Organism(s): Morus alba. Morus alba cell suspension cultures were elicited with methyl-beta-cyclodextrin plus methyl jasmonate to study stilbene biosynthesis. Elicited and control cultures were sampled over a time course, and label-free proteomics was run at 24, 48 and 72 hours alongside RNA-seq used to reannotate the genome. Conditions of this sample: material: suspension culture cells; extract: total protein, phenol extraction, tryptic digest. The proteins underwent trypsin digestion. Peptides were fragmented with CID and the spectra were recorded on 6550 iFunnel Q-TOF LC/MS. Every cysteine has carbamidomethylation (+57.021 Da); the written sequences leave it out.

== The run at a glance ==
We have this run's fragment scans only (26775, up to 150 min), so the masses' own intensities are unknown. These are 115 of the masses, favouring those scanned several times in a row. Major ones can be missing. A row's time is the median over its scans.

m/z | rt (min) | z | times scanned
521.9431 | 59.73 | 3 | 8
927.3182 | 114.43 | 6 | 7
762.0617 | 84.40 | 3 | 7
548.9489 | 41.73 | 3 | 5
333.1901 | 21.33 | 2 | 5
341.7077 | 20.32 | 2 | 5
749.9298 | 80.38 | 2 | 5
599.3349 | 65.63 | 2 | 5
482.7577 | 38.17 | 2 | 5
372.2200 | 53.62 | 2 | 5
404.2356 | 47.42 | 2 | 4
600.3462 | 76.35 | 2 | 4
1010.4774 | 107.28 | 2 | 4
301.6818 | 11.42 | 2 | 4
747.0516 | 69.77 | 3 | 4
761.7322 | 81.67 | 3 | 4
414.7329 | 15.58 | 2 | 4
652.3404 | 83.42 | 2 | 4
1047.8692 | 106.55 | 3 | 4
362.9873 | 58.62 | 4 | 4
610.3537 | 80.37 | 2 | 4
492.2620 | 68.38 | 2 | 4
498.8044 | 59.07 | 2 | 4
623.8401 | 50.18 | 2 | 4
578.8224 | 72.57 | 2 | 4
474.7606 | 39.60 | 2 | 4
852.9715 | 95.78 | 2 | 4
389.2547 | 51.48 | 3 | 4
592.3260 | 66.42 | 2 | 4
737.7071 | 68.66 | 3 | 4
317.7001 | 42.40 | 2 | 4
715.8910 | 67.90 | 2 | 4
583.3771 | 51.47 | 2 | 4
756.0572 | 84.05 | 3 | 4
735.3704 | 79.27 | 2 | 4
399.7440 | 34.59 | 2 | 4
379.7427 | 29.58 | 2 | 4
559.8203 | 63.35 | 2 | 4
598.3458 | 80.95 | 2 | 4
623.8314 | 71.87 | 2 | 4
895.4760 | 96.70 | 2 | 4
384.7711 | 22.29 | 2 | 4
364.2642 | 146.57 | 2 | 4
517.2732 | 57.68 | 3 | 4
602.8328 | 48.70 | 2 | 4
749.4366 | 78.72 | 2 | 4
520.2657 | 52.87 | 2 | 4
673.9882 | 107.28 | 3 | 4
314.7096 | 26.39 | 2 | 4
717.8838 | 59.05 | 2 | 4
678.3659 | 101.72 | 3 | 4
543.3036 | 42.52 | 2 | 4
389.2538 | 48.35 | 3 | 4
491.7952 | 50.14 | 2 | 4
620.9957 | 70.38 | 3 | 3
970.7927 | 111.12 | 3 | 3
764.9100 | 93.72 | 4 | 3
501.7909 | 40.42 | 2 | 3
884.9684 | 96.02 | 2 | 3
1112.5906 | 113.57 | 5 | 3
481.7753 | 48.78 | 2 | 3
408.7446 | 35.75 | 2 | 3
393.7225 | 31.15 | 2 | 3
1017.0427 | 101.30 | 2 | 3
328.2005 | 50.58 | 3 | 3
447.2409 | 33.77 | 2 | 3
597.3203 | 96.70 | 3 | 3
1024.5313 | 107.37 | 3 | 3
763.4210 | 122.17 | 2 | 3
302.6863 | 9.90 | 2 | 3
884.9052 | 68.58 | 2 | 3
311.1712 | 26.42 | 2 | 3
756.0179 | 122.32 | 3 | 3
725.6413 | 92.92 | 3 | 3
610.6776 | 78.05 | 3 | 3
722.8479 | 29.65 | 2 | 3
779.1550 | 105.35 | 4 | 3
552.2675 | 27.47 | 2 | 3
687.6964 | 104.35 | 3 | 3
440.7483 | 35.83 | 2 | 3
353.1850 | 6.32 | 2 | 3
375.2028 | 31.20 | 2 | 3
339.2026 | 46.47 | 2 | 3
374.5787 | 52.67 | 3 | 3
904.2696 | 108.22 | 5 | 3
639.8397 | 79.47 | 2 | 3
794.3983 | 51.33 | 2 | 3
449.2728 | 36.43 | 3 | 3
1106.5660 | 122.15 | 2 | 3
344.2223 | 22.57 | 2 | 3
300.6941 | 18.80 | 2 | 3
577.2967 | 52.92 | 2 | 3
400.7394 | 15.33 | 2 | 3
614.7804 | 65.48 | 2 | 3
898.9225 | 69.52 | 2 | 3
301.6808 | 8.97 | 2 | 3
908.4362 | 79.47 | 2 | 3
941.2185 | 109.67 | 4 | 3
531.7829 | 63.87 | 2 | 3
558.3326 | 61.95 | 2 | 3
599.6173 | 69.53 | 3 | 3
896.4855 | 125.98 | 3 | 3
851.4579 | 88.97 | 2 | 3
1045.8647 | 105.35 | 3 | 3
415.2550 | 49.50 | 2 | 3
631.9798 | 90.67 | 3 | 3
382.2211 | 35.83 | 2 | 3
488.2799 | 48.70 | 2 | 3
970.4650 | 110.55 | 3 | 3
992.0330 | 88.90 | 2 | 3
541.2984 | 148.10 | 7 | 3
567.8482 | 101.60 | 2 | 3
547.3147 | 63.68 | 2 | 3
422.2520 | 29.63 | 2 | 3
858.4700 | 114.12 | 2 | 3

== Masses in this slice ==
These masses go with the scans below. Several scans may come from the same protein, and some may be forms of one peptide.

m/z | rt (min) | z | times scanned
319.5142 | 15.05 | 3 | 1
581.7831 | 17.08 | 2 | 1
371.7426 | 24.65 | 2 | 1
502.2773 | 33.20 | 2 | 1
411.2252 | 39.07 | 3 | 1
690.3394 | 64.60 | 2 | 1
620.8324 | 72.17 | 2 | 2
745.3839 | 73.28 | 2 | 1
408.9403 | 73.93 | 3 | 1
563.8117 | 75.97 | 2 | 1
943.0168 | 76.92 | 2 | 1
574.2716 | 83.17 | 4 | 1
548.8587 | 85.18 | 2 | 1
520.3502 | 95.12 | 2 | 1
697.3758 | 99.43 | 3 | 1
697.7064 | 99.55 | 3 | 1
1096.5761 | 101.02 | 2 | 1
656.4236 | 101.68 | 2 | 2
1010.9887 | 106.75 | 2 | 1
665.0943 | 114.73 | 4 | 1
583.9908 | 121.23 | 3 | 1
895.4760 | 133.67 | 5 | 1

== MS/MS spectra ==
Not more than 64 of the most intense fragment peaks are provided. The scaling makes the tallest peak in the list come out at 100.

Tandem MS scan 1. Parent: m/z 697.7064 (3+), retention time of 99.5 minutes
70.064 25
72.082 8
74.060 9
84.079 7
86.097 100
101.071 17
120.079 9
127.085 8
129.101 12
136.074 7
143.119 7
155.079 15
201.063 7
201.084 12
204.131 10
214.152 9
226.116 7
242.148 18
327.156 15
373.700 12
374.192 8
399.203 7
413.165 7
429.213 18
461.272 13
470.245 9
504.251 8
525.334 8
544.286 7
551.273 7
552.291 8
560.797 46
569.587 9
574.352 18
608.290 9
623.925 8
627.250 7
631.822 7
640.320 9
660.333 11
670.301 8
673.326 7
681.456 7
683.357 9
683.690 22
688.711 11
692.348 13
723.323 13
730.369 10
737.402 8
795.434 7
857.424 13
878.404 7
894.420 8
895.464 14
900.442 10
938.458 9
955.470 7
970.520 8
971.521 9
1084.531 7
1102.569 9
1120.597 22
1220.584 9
Labelled peaks:
m/z 70.064: Imm-P
m/z 72.082: Imm-V
m/z 74.060: y1++
m/z 86.097: Imm-L/I
m/z 101.071: Imm-Q
m/z 129.101: y1-H2O+
m/z 136.074: Imm-Y
m/z 143.119: a2+
m/z 204.131: y2+
m/z 226.116: int. PGA
m/z 461.272: y5+
m/z 552.291: y12-NH3++
m/z 560.797: y12++
m/z 574.352: y6+
m/z 737.402: y7+
m/z 857.424: b7+
m/z 970.520: b8+
m/z 971.521: b8+ isotope
m/z 1102.569: y12-H2O+
m/z 1120.597: y12+
Top hit: VAQWMLQIPGATGYIGSIGK with an M+1 precursor
Probability correct: 45%
Other candidates: another sequence or form 55%
Source protein: Adenosine kinase (L484_013051, W9SI26, Morus notabilis), if the peptide is right

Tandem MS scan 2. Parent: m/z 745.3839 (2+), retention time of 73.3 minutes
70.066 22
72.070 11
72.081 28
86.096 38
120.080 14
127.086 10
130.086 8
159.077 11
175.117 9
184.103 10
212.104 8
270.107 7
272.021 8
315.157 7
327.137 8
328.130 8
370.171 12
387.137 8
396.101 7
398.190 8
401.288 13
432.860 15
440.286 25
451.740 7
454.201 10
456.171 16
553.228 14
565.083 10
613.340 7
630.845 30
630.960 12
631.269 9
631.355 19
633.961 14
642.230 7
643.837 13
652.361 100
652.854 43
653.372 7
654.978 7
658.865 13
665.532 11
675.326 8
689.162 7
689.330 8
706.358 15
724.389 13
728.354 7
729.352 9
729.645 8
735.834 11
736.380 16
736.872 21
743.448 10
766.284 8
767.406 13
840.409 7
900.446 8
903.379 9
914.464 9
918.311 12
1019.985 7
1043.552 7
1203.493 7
Labelled peaks: none
Top hit: not identified

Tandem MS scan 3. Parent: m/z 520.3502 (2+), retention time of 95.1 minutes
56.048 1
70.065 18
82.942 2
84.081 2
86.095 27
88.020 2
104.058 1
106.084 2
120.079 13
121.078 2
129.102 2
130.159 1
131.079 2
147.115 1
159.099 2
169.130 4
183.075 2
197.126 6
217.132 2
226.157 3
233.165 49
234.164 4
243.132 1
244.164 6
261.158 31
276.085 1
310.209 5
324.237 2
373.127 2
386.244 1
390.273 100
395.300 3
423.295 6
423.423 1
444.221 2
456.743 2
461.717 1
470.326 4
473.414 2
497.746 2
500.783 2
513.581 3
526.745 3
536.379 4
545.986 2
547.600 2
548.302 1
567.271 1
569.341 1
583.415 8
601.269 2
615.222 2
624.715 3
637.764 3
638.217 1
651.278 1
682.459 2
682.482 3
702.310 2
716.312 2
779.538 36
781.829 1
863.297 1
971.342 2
Labelled peaks:
m/z 70.065: Imm-P
m/z 84.081: Imm-K-NH3
m/z 86.095: Imm-L/I
m/z 120.079: Imm-F
m/z 129.102: y1-H2O+
m/z 147.115: y1+
m/z 197.126: int. PV
m/z 233.165: a2+
m/z 244.164: y2+
m/z 261.158: b2+
m/z 310.209: int. PVI
m/z 390.273: y7++
m/z 423.295: int. PVIL
m/z 470.326: y4+
m/z 536.379: int. PVILL
m/z 583.415: y5+
m/z 682.482: y6+
m/z 779.538: y7+
Top hit: LFPVILLPK
Probability correct: 99%
Other candidates: -
Source protein: Adenosine kinase (L484_013051, W9SI26, Morus notabilis)

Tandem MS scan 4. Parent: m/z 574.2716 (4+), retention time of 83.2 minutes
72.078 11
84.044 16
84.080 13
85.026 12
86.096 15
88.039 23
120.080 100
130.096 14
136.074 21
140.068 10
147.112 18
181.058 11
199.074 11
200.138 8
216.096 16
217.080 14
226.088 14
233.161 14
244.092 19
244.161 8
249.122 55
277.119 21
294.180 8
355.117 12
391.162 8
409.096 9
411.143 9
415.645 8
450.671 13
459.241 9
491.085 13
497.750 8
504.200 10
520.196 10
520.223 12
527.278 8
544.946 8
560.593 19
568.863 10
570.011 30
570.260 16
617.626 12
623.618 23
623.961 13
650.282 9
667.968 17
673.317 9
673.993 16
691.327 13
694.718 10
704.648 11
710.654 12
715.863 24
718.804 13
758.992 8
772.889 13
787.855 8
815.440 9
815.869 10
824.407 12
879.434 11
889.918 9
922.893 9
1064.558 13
Labelled peaks:
m/z 84.044: Imm-E-H2O
m/z 84.080: Imm-K-NH3
m/z 86.096: Imm-L/I
m/z 120.080: Imm-F
m/z 147.112: y1+
m/z 249.122: a2+
m/z 277.119: b2+
m/z 294.180: y2+
m/z 391.162: b3+
m/z 459.241: y7++
m/z 520.196: b4+
m/z 570.011: parent-NH3++++
m/z 570.260: parent-NH3++++ isotope
m/z 673.317: y17+++
m/z 715.863: y12++
m/z 772.889: y13++
m/z 879.434: y15-NH3++
m/z 1064.558: y8+
Top hit: FENEETNGTAHFLEHMIFK
Probability correct: 99%
Other candidates: -
Source protein: mitochondrial processing peptidase (L484_021009, W9QID6, Morus notabilis)

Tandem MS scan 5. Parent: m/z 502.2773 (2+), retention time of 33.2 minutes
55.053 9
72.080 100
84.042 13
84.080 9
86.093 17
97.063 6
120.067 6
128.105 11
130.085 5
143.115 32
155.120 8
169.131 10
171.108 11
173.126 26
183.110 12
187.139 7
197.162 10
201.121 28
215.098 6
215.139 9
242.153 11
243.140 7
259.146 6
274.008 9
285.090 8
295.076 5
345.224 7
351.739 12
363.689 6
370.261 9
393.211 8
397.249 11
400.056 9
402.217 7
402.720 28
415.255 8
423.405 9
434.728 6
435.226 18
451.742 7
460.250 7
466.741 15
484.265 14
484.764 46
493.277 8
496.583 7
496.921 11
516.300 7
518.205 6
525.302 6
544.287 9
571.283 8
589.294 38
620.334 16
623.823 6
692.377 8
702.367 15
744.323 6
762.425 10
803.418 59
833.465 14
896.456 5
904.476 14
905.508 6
Labelled peaks:
m/z 72.080: Imm-V
m/z 173.126: a2+
m/z 183.110: b2-H2O+
m/z 201.121: b2+
m/z 215.139: int. TL
m/z 345.224: y3+
m/z 393.211: y7-H2O++
m/z 397.249: b4-H2O+
m/z 402.217: y7++
m/z 415.255: b4+
m/z 460.250: y4+
m/z 493.277: parent-H2O++
m/z 516.300: a5+
m/z 544.287: b5+
m/z 571.283: y5-H2O+
m/z 589.294: y5+
m/z 702.367: y6+
m/z 803.418: y7+
m/z 904.476: y8+
Top hit: VTTLEN[Deamidated]GLR
Probability correct: 99%
Other candidates: -
Source protein: mitochondrial processing peptidase (L484_021009, W9QID6, Morus notabilis)

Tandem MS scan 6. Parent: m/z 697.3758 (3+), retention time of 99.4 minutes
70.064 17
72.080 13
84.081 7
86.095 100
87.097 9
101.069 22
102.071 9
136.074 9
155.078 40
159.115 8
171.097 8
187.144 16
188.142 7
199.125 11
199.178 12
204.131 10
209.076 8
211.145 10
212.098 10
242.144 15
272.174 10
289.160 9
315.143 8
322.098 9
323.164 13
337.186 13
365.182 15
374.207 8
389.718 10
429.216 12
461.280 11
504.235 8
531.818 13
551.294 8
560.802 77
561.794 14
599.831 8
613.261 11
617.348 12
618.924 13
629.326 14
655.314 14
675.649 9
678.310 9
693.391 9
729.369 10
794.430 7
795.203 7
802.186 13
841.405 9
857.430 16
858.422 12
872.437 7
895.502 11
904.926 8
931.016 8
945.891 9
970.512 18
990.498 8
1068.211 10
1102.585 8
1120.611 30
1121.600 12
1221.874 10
Labelled peaks:
m/z 70.064: Imm-P
m/z 72.080: Imm-V
m/z 84.081: Imm-K-NH3
m/z 86.095: Imm-L/I
m/z 87.097: Imm-L/I isotope
m/z 101.069: Imm-Q
m/z 136.074: Imm-Y
m/z 159.115: y3++
m/z 204.131: y2+
m/z 211.145: int. IP
m/z 315.143: int. QW
m/z 461.280: y5+
m/z 560.802: y12++
m/z 617.348: y13++
m/z 729.369: b6+
m/z 794.430: y8+
m/z 857.430: b7+
m/z 895.502: y9+
m/z 970.512: b8+
m/z 1102.585: y12-H2O+
m/z 1120.611: y12+
Top hit: VAQWMLQIPGATGYIGSIGK
Probability correct: 90%
Other candidates: -
Source protein: Adenosine kinase (L484_013051, W9SI26, Morus notabilis)

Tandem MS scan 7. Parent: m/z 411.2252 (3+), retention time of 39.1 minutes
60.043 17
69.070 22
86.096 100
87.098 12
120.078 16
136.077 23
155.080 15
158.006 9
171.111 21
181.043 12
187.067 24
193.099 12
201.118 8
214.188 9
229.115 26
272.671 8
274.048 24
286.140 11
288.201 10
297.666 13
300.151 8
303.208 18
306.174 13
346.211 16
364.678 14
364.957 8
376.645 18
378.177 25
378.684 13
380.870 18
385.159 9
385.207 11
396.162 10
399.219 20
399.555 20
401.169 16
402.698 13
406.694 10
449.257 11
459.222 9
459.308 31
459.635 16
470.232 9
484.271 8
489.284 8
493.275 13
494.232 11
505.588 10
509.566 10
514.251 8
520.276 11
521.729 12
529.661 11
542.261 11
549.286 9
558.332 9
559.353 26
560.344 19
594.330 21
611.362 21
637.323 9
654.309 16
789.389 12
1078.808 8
Labelled peaks:
m/z 60.043: Imm-S
m/z 86.096: Imm-L/I
m/z 87.098: Imm-L/I isotope
m/z 201.118: a2+
m/z 229.115: b2+
m/z 300.151: b3+
m/z 346.211: y2+
m/z 399.219: b4+
m/z 459.308: y3+
m/z 493.275: y9-H2O++
m/z 514.251: b5+
m/z 520.276: b10-H2O++
m/z 560.344: y4+
m/z 654.309: b7-H2O+
Top hit: IDAVDASTIK[Carbamyl]R
Probability correct: 90%
Other candidates: -
Source protein: mitochondrial processing peptidase (L484_021009, W9QID6, Morus notabilis)

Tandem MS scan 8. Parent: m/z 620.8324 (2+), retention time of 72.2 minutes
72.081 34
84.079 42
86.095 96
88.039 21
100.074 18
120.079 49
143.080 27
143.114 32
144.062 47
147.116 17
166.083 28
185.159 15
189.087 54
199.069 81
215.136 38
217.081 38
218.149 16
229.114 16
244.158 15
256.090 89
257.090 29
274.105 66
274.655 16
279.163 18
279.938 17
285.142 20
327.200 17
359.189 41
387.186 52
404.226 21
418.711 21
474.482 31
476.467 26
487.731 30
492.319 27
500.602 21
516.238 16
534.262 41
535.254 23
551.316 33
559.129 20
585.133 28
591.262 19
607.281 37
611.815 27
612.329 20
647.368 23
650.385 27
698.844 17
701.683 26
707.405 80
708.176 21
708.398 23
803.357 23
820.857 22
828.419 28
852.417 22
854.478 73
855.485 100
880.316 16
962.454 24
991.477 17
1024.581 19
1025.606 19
Labelled peaks:
m/z 72.081: Imm-V
m/z 86.095: Imm-L/I
m/z 88.039: a1+
m/z 120.079: Imm-F
m/z 147.116: y1+
m/z 189.087: a2+
m/z 199.069: b2-H2O+
m/z 217.081: b2+
m/z 218.149: y2+
m/z 256.090: b3-H2O+
m/z 274.105: b3+
m/z 359.189: a4+
m/z 387.186: b4+
m/z 516.238: b5-H2O+
m/z 534.262: b5+
m/z 551.316: y5+
m/z 650.385: y6+
m/z 707.405: y7+
m/z 854.478: y8+
m/z 1024.581: y10+
Top hit: DTGLFGVYAVAK
Probability correct: 99%
Other candidates: -
Source protein: mitochondrial processing peptidase (L484_021009, W9QID6, Morus notabilis)

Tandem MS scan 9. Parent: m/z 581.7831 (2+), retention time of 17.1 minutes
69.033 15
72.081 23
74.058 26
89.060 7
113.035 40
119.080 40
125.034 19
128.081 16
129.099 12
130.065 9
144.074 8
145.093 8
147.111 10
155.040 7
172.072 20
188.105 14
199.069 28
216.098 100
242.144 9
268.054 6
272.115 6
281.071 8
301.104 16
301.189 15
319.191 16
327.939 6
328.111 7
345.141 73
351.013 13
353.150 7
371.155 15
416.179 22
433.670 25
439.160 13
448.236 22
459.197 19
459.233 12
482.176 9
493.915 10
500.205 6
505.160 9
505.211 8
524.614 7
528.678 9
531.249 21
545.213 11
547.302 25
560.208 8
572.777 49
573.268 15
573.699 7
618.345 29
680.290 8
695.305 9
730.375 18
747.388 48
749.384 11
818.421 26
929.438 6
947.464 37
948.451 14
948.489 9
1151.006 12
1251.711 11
Labelled peaks:
m/z 72.081: Imm-V
m/z 147.111: y1+
m/z 188.105: a2+
m/z 199.069: b2-NH3+
m/z 216.098: b2+
m/z 301.189: y3-H2O+
m/z 319.191: y3+
m/z 328.111: b3-NH3+
m/z 345.141: b3+
m/z 416.179: b4+
m/z 448.236: y4+
m/z 531.249: y10++
m/z 545.213: b5+
m/z 547.302: y5+
m/z 572.777: parent-H2O++
m/z 573.268: parent-NH3++
m/z 618.345: y6+
m/z 730.375: y7-NH3+
m/z 747.388: y7+
m/z 818.421: y8+
m/z 929.438: y9-H2O+
m/z 947.464: y9+
Top hit: TNEAEAVETAK
Probability correct: 99%
Other candidates: -
Source protein: E2 ubiquitin-conjugating enzyme (L484_004811, W9RHZ4, Morus notabilis)

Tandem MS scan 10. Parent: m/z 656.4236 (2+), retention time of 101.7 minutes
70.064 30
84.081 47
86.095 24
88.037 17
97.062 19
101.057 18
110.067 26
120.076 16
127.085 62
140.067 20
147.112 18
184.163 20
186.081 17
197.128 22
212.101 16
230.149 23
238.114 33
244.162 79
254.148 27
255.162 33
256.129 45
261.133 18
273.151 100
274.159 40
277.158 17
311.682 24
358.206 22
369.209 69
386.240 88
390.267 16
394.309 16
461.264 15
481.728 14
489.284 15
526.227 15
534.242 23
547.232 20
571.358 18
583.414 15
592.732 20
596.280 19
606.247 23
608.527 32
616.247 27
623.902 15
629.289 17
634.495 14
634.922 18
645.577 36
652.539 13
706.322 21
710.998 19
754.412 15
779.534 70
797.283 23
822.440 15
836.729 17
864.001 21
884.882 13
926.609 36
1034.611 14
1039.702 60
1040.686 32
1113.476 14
Relative to scan 3, this peptide measures about 272.15 Da heavier. The peaks in common include scan 3's y1+, y2+, y5+, y7+ and y7++.
Labelled peaks:
m/z 70.064: Imm-P
m/z 84.081: Imm-K-NH3
m/z 86.095: Imm-L/I
m/z 147.112: y1+
m/z 244.162: y2+
m/z 256.129: b2-NH3+
m/z 273.151: b2+
m/z 369.209: b3-NH3+
m/z 386.240: b3+
m/z 390.267: y7++
m/z 583.414: y5+
m/z 779.534: y7+
m/z 926.609: y8+
m/z 1039.702: y9+
Top hit: TK[Carbamyl]LFPVILLPK
Probability correct: 90%
Other candidates: -
Source protein: Adenosine kinase (L484_013051, W9SI26, Morus notabilis)

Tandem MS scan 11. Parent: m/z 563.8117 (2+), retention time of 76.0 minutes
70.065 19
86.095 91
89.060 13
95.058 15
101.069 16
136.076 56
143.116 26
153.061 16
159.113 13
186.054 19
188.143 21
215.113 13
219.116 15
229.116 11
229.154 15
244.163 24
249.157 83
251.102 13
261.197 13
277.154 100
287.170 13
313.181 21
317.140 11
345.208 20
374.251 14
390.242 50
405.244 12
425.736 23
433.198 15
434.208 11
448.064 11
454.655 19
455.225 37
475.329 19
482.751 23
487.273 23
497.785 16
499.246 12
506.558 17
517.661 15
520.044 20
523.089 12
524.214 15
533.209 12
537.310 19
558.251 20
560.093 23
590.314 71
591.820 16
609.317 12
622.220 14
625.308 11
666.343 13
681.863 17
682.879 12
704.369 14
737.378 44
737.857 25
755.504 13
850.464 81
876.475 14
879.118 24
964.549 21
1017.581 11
Labelled peaks:
m/z 86.095: Imm-L/I
m/z 136.076: Imm-Y
m/z 229.116: int. DI
m/z 249.157: a2+
m/z 277.154: b2+
m/z 287.170: y3-H2O+
m/z 390.242: b3+
m/z 425.736: y8++
m/z 537.310: b4+
m/z 590.314: y6+
m/z 737.378: y7+
m/z 850.464: y8+
Top hit: YLLFGDISAK
Probability correct: 90%
Other candidates: -
Source protein: Delta-1-pyrroline-5-carboxylate dehydrogenase 12A1 (L484_007630, W9QIA3, Morus notabilis)

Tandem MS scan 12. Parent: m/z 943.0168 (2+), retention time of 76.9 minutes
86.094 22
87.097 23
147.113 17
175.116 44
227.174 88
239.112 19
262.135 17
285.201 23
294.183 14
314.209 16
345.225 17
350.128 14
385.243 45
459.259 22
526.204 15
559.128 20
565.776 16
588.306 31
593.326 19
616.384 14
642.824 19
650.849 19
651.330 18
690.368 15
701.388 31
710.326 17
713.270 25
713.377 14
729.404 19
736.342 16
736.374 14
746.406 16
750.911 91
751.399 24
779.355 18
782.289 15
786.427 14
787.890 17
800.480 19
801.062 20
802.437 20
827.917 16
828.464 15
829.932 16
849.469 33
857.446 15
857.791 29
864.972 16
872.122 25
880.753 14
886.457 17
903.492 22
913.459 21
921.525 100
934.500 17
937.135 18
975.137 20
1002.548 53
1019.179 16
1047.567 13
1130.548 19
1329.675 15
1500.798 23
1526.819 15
Labelled peaks:
m/z 86.094: Imm-L/I
m/z 175.116: y1+
m/z 227.174: b2+
m/z 314.209: b3+
m/z 345.225: y3+
m/z 385.243: b4+
m/z 459.259: y4+
m/z 588.306: y5+
m/z 593.326: b6-H2O+
m/z 701.388: y6+
m/z 750.911: y13++
m/z 786.427: y14++
m/z 802.437: y7+
m/z 829.932: y15++
m/z 886.457: y8-NH3+
m/z 903.492: y8+
m/z 934.500: parent-NH3++
m/z 1002.548: y9+
m/z 1500.798: y13+
Top hit: ILSAPETK[Carbamyl]VTTLENGLR
Probability correct: 85%
Other candidates: another sequence or form 15%
Source protein: mitochondrial processing peptidase (L484_021009, W9QID6, Morus notabilis)

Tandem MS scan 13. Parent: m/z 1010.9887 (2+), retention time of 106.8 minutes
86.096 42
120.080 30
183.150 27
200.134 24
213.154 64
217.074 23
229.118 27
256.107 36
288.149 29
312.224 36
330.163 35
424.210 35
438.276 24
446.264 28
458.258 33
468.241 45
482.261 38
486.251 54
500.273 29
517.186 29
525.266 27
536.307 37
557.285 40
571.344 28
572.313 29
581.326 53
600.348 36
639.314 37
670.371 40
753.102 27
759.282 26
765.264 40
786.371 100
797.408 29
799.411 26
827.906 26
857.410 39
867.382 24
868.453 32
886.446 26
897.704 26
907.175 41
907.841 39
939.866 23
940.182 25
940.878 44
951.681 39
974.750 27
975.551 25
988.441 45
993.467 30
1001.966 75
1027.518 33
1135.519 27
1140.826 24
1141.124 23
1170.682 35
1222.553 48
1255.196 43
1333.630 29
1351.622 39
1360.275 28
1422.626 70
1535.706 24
Labelled peaks:
m/z 86.096: Imm-L/I
m/z 120.080: Imm-F
m/z 330.163: int. ISE
m/z 424.210: y3+
m/z 458.258: a5+
m/z 468.241: b5-H2O+
m/z 486.251: b5+
m/z 525.266: y4+
m/z 581.326: b6-H2O+
m/z 639.314: y5+
m/z 670.371: b7+
m/z 786.371: y6+
m/z 799.411: b8+
m/z 857.410: y7+
m/z 867.382: y15-H2O++
m/z 868.453: b9-H2O+
m/z 886.446: b9+
m/z 988.441: y8+
m/z 1001.966: parent-H2O++
m/z 1135.519: y9+
m/z 1222.553: y10+
m/z 1422.626: y12+
m/z 1535.706: y13+
Top hit: VGISEIAESFMAFNTNYK
Probability correct: 99%
Other candidates: -
Source protein: mitochondrial processing peptidase (L484_021009, W9QID6, Morus notabilis)

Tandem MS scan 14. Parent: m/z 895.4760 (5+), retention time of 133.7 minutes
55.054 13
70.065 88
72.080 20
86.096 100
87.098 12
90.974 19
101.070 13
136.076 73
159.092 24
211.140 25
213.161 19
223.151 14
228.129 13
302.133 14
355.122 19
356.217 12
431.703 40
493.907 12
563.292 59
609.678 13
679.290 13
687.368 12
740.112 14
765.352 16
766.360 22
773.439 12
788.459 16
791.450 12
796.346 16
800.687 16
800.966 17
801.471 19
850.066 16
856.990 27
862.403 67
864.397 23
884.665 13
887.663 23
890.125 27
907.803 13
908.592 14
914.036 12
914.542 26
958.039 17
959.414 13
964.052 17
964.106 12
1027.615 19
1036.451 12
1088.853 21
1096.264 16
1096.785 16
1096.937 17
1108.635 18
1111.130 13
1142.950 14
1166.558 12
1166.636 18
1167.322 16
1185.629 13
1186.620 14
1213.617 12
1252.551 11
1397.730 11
Labelled peaks: none
Top hit: unassigned

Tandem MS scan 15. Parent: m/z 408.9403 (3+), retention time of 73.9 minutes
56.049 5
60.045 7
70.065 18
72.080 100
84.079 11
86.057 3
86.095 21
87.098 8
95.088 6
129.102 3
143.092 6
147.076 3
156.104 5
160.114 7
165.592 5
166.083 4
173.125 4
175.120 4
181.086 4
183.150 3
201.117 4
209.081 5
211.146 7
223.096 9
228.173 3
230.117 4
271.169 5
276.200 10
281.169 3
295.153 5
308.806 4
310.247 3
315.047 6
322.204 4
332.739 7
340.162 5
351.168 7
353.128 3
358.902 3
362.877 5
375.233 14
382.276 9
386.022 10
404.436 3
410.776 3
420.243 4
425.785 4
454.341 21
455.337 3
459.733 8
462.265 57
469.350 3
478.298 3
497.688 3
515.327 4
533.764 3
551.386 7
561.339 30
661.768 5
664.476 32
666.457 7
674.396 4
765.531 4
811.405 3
Labelled peaks:
m/z 60.045: Imm-S
m/z 70.065: Imm-P
m/z 72.080: Imm-V
m/z 84.079: Imm-K-NH3
m/z 86.095: Imm-L/I
m/z 175.120: y1+
m/z 183.150: int. PL-CO
m/z 211.146: int. PL
m/z 276.200: b5++
m/z 281.169: y5++
m/z 332.739: b6++
m/z 375.233: y3+
m/z 382.276: b7++
m/z 425.785: b8++
m/z 454.341: b4+
m/z 462.265: y4+
m/z 551.386: b5+
m/z 561.339: y5+
m/z 664.476: b6+
Top hit: KLLVPLVSSLR
Probability correct: 99%
Other candidates: -
Source protein: Annexin (L484_022108, W9QYY2, Morus notabilis)

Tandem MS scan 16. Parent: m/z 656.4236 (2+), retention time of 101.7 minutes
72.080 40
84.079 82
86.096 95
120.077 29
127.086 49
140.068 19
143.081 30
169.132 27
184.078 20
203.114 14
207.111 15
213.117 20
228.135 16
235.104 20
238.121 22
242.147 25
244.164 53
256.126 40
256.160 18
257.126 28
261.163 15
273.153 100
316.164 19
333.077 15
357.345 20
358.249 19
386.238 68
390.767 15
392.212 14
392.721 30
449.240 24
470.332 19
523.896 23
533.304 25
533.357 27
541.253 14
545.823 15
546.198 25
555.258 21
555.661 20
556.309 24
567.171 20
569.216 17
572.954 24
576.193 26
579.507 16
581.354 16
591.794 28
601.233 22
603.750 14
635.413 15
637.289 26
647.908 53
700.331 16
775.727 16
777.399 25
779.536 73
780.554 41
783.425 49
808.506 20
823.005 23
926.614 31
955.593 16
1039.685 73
Same precursor as scan 10 and at about the same time. The peaks in common include that scan's b2+, b3+, y2+, y7+ and y9+.
Labelled peaks:
m/z 72.080: Imm-V
m/z 84.079: Imm-K-NH3
m/z 86.096: Imm-L/I
m/z 244.164: y2+
m/z 256.126: b2-NH3+
m/z 273.153: b2+
m/z 386.238: b3+
m/z 470.332: y4+
m/z 533.304: b4+
m/z 647.908: parent-NH3++
m/z 779.536: y7+
m/z 955.593: b8+
m/z 1039.685: y9+
Top hit: TK[Carbamyl]LFPVILLPK
Probability correct: 90%
Other candidates: -
Source protein: Adenosine kinase (L484_013051, W9SI26, Morus notabilis)

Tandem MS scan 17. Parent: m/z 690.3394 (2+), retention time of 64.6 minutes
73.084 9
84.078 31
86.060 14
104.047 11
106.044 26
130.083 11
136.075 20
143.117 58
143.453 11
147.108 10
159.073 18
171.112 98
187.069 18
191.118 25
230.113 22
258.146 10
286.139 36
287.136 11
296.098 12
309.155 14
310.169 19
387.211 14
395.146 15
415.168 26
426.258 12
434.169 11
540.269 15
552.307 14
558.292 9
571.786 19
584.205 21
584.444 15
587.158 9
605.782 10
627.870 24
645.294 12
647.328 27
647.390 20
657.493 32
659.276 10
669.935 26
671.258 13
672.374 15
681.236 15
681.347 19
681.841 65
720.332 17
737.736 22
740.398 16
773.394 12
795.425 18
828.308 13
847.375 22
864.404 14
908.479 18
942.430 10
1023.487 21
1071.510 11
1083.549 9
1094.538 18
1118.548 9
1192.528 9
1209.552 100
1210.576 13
Labelled peaks:
m/z 136.075: Imm-Y
m/z 143.117: a2+
m/z 171.112: b2+
m/z 258.146: a3+
m/z 286.139: b3+
m/z 552.307: y4+
m/z 681.347: y5+
m/z 908.479: y7+
m/z 1023.487: y8+
m/z 1094.538: y9+
m/z 1192.528: y10-NH3+
m/z 1209.552: y10+
Top hit: GIDADNLEELYK
Probability correct: 99%
Other candidates: -
Source protein: 60S ribosomal protein L5 (L484_020380, W9RF78, Morus notabilis)

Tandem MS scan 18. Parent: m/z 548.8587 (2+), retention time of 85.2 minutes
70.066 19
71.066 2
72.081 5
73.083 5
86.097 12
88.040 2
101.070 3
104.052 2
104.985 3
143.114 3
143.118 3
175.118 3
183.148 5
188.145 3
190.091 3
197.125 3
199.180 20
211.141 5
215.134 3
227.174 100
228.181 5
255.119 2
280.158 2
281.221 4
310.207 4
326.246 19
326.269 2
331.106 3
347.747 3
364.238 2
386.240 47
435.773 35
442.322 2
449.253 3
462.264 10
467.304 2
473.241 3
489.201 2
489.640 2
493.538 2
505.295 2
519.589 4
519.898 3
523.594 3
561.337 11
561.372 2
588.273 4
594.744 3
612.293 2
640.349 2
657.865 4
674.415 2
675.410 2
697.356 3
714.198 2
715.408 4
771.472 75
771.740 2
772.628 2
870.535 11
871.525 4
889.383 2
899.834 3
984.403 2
Relative to scan 15, the neutral mass is about 128.10 Da lighter. Shared peaks include that scan's y1+, y4+ and y5+. Moved by the same mass: that scan's b4+ to 326.246 (b3+ here).
Labelled peaks:
m/z 70.066: Imm-P
m/z 72.081: Imm-V
m/z 86.097: Imm-L/I
m/z 175.118: y1+
m/z 199.180: a2+
m/z 227.174: b2+
m/z 326.246: b3+
m/z 386.240: y7++
m/z 435.773: y8++
m/z 462.264: y4+
m/z 561.337: y5+
m/z 674.415: y6+
m/z 771.472: y7+
m/z 870.535: y8+
Top hit: LLVPLVSSLR
Probability correct: 99%
Other candidates: -
Source protein: Annexin (L484_022108, W9QYY2, Morus notabilis)

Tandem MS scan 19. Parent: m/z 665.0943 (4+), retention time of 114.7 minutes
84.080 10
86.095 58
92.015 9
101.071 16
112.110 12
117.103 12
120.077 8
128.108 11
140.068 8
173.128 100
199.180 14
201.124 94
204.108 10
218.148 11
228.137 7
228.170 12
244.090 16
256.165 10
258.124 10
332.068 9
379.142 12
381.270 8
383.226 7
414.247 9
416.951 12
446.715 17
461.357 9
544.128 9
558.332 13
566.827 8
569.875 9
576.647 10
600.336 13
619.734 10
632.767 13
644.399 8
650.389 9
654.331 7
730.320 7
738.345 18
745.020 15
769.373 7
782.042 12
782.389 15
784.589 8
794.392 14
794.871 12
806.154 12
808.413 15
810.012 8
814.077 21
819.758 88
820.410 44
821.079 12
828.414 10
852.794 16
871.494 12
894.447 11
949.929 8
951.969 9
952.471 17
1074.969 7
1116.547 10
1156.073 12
Labelled peaks: none
Top hit: none found

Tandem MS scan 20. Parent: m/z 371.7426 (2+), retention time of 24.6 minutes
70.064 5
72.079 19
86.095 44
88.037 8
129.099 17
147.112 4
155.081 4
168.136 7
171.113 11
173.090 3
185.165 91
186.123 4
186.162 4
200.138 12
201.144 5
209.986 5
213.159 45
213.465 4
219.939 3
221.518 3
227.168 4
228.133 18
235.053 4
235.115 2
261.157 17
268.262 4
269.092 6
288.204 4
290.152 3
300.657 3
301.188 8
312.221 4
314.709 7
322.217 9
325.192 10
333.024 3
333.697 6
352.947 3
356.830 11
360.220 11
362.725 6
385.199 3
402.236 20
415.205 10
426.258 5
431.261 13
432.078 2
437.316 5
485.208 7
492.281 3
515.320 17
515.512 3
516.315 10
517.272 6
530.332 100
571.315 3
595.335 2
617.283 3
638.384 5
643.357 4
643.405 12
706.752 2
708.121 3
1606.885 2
Labelled peaks:
m/z 72.079: Imm-V
m/z 86.095: Imm-L/I
m/z 147.112: y1+
m/z 171.113: int. VA
m/z 185.165: a2+
m/z 213.159: b2+
m/z 261.157: y2+
m/z 360.220: y3+
m/z 431.261: y4+
m/z 530.332: y5+
m/z 643.405: y6+
Top hit: VIVAVNK
Probability correct: 90%
Other candidates: -
Source protein: Electron transfer flavoprotein alpha subunit C-terminal domain-containing protein (L484_000227, W9SFV2, Morus notabilis)

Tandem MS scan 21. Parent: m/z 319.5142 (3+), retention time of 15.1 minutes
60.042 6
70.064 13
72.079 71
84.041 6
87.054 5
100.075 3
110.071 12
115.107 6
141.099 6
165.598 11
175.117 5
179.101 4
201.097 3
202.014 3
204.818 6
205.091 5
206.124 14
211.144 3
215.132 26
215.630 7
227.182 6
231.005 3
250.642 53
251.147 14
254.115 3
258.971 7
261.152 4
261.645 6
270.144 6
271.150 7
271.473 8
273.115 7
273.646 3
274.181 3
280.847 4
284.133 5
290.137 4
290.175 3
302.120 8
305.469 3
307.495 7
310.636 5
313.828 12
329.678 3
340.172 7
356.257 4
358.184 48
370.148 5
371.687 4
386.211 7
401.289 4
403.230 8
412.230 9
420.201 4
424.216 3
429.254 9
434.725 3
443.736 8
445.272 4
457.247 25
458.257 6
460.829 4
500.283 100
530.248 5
Labelled peaks:
m/z 70.064: Imm-P
m/z 72.079: Imm-V
m/z 87.054: Imm-N
m/z 175.117: y1+
m/z 211.144: int. PL
m/z 250.642: y4++
m/z 271.150: b2+
m/z 273.115: y2-NH3+
m/z 340.172: b3-H2O+
m/z 358.184: b3+
m/z 386.211: y3-NH3+
m/z 403.230: y3+
m/z 429.254: a4+
m/z 457.247: b4+
m/z 500.283: y4+
Top hit: RNSVPLDR
Probability correct: 90%
Other candidates: -
Source protein: Annexin (L484_022108, W9QYY2, Morus notabilis)

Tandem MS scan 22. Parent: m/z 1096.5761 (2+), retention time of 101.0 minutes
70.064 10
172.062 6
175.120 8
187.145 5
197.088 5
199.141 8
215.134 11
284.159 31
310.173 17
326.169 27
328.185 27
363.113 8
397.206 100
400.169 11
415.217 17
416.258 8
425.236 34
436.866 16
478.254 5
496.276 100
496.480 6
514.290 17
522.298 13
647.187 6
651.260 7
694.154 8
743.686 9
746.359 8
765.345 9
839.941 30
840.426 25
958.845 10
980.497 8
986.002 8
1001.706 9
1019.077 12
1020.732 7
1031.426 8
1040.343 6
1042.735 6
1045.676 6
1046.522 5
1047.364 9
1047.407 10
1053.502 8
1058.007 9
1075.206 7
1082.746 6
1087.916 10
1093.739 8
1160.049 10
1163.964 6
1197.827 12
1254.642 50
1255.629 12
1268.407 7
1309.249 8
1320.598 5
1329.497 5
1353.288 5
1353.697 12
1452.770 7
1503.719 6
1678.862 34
Labelled peaks:
m/z 70.064: Imm-P
m/z 175.120: y1+
m/z 197.088: b2-H2O+
m/z 284.159: int. SVP
m/z 310.173: b3-H2O+
m/z 326.169: int. VPE
m/z 328.185: b3+
m/z 397.206: b4-H2O+
m/z 415.217: b4+
m/z 416.258: y3+
m/z 425.236: int. VPEV
m/z 496.276: b5-H2O+
m/z 514.290: b5+
m/z 839.941: y15++
m/z 1053.502: y9-NH3+
m/z 1254.642: y11+
m/z 1353.697: y12+
m/z 1452.770: y13+
m/z 1678.862: y15+
Top hit: [Acetyl]-ATLSVPEVVPSPLEDAEQLR
Probability correct: 90%
Other candidates: -
Source protein: Annexin (L484_022108, W9QYY2, Morus notabilis)

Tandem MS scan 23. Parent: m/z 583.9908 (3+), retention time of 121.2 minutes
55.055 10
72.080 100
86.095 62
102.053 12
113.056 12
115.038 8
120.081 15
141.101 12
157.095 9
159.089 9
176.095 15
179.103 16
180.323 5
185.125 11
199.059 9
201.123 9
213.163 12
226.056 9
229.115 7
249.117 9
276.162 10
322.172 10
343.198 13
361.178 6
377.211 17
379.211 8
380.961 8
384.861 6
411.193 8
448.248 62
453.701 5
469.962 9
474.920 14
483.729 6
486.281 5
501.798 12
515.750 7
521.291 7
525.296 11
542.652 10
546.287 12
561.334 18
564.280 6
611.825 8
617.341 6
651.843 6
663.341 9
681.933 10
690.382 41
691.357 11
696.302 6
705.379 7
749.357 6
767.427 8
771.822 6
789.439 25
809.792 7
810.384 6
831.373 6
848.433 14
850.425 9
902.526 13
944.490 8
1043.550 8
Labelled peaks:
m/z 72.080: Imm-V
m/z 86.095: Imm-L/I
m/z 102.053: Imm-E
m/z 120.081: Imm-F
m/z 159.089: Imm-W
m/z 185.125: int. IA
m/z 201.123: int. VE-CO
m/z 229.115: int. VE
m/z 276.162: y2+
m/z 377.211: y3+
m/z 448.248: y4+
m/z 561.334: y5+
m/z 690.382: y6+
m/z 749.357: b6+
m/z 789.439: y7+
m/z 848.433: b7+
m/z 902.526: y8+
m/z 944.490: b8-NH3+
m/z 1043.550: b9-NH3+
Top hit: FTSNLWVLVEIATTR
Probability correct: 99%
Other candidates: -
Source protein: Annexin (L484_022108, W9QYY2, Morus notabilis)

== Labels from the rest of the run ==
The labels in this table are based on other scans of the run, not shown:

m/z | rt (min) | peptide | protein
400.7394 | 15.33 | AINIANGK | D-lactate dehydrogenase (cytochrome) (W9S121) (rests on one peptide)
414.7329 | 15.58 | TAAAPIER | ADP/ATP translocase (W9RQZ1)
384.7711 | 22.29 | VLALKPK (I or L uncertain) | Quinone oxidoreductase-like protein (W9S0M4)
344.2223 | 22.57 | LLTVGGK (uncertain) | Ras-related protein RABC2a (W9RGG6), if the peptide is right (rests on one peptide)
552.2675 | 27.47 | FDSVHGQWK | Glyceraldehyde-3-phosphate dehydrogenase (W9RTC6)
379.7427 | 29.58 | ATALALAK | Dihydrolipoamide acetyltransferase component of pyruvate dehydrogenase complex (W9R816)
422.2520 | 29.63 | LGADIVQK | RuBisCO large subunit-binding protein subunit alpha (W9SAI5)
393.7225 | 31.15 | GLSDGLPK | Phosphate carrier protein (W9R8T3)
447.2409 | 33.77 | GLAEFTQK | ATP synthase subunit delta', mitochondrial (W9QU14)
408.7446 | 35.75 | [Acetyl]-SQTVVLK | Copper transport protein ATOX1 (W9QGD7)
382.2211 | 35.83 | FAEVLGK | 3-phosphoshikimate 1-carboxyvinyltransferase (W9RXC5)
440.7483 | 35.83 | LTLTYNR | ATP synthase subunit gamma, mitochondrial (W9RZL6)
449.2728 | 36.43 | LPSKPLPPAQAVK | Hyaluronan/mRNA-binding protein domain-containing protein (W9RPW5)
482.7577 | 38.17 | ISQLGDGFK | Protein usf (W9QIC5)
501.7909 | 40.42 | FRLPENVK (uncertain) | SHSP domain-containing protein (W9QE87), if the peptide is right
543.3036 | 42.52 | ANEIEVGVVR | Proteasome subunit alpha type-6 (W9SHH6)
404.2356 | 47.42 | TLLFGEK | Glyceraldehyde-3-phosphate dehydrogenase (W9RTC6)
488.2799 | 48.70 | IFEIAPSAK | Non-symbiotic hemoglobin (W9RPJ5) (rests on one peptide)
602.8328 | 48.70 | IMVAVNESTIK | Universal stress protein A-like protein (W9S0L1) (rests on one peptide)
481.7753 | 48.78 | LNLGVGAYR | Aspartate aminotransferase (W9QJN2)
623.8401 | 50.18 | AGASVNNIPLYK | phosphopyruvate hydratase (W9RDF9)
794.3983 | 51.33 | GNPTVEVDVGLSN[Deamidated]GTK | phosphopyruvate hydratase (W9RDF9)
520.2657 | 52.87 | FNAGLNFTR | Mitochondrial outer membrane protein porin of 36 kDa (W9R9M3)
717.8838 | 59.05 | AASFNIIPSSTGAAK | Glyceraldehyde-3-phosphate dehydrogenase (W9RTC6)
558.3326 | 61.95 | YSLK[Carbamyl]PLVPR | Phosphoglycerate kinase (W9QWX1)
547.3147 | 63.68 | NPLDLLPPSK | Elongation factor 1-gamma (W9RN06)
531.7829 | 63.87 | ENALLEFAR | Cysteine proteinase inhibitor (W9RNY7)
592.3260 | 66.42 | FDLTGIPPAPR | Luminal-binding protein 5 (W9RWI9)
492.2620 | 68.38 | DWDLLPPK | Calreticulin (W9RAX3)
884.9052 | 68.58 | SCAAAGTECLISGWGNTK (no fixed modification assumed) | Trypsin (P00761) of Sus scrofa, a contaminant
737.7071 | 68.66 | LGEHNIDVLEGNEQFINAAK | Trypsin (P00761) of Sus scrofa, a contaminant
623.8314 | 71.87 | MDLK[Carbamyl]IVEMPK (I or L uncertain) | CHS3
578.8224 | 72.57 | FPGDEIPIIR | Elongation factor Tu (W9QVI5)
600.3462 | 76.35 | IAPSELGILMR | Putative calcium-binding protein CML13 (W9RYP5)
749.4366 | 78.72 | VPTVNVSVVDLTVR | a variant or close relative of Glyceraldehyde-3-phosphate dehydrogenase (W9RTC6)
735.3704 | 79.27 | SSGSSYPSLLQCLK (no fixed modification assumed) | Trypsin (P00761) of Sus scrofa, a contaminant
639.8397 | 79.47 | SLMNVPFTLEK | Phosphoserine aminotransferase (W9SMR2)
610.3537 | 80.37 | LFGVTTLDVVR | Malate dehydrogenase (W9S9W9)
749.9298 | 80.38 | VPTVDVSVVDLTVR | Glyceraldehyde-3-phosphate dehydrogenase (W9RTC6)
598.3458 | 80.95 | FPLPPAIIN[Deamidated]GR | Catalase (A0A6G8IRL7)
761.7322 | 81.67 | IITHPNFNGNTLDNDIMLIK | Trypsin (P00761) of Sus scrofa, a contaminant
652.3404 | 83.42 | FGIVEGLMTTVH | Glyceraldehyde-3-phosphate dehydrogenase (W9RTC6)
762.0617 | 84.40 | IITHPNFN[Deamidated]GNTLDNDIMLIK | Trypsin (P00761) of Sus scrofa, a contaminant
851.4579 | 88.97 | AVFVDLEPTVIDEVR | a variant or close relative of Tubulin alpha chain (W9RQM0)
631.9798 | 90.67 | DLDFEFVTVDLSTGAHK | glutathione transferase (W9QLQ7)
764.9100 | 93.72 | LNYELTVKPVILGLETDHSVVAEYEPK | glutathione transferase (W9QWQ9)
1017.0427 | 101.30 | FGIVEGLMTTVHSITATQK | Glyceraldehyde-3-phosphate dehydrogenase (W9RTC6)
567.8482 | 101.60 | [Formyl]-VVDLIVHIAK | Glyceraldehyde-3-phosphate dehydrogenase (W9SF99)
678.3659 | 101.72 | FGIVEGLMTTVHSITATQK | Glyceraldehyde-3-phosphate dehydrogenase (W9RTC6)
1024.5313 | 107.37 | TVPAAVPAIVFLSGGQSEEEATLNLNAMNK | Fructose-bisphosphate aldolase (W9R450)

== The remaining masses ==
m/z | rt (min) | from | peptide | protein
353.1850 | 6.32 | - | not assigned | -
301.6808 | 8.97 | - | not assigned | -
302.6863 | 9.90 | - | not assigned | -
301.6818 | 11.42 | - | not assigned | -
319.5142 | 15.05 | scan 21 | RNSVPLDR | Annexin (W9QYY2)
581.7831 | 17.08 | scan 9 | TNEAEAVETAK | E2 ubiquitin-conjugating enzyme (W9RHZ4)
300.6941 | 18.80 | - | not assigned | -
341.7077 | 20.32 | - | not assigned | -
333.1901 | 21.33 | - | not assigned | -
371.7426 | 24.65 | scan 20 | VIVAVNK | Electron transfer flavoprotein alpha subunit C-terminal domain-containing protein (W9SFV2)
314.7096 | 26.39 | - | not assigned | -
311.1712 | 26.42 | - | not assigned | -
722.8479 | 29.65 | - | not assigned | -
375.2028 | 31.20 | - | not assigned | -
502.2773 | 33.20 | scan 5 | VTTLEN[Deamidated]GLR | mitochondrial processing peptidase (W9QID6)
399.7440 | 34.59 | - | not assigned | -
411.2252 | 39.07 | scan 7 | IDAVDASTIK[Carbamyl]R | mitochondrial processing peptidase (W9QID6)
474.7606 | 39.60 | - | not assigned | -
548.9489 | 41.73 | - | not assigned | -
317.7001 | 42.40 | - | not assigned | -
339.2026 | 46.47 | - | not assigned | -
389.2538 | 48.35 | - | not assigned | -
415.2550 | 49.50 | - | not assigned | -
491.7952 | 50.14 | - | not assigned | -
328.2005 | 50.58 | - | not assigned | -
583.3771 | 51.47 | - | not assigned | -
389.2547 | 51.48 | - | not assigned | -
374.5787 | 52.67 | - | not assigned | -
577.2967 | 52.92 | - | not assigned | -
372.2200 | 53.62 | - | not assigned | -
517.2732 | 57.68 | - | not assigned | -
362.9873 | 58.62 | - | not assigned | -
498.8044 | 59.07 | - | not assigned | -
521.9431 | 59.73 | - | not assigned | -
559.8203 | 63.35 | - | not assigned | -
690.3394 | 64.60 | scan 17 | GIDADNLEELYK | 60S ribosomal protein L5 (W9RF78)
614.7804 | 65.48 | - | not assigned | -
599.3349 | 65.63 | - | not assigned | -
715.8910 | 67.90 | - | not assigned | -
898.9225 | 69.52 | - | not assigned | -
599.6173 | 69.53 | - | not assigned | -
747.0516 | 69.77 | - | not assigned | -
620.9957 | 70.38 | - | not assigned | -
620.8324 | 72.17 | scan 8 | DTGLFGVYAVAK | mitochondrial processing peptidase (W9QID6)
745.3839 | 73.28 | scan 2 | not assigned | -
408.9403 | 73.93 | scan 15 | KLLVPLVSSLR | Annexin (W9QYY2)
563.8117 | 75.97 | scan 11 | YLLFGDISAK | Delta-1-pyrroline-5-carboxylate dehydrogenase 12A1 (W9QIA3)
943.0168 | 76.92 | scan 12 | ILSAPETK[Carbamyl]VTTLENGLR | mitochondrial processing peptidase (W9QID6)
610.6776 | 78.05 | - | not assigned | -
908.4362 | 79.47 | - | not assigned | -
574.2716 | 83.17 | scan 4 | FENEETNGTAHFLEHMIFK | mitochondrial processing peptidase (W9QID6)
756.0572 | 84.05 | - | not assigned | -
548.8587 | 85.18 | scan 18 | LLVPLVSSLR | Annexin (W9QYY2)
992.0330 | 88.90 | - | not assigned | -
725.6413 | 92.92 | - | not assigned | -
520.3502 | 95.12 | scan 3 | LFPVILLPK | Adenosine kinase (W9SI26)
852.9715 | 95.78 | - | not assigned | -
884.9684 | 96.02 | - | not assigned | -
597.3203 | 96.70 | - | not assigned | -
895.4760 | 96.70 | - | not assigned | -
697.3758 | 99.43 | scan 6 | VAQWMLQIPGATGYIGSIGK | Adenosine kinase (W9SI26)
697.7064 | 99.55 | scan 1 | VAQWMLQIPGATGYIGSIGK with an M+1 precursor (only a guess) | Adenosine kinase (W9SI26), if the peptide is right
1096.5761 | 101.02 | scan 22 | [Acetyl]-ATLSVPEVVPSPLEDAEQLR | Annexin (W9QYY2)
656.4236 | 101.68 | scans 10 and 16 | TK[Carbamyl]LFPVILLPK | Adenosine kinase (W9SI26)
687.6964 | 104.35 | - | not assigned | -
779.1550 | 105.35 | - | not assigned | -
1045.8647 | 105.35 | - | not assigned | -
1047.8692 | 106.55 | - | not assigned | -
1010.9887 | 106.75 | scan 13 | VGISEIAESFMAFNTNYK | mitochondrial processing peptidase (W9QID6)
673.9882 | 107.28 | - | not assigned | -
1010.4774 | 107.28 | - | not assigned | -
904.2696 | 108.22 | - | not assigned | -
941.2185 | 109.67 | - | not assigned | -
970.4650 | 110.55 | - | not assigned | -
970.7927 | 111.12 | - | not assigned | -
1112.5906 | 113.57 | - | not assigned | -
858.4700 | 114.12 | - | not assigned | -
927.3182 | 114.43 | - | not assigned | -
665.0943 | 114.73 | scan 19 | not assigned | -
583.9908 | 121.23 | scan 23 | FTSNLWVLVEIATTR | Annexin (W9QYY2)
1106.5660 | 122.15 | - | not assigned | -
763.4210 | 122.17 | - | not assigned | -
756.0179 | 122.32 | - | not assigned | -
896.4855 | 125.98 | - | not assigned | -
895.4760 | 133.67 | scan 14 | not assigned | -
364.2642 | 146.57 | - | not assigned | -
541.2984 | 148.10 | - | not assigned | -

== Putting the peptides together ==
- Scans 3, 6, 10 and 16: 3 peptides of Adenosine kinase (L484_013051, W9SI26, Morus notabilis). These scans cover residues 70-89 and 275-285 of its 341 residues. Scan 1 may belong here too.
- Scans 4, 5, 7, 8, 12 and 13: 6 peptides of mitochondrial processing peptidase (L484_021009, W9QID6, Morus notabilis). These scans cover residues 94-110, 134-152, 386-415 and 487-497 of its 534 residues.
- Scans 15, 18, 21, 22 and 23: 5 peptides of Annexin (L484_022108, W9QYY2, Morus notabilis). These scans cover residues 2-21, 99-113, 147-157 and 286-293 of its 316 residues.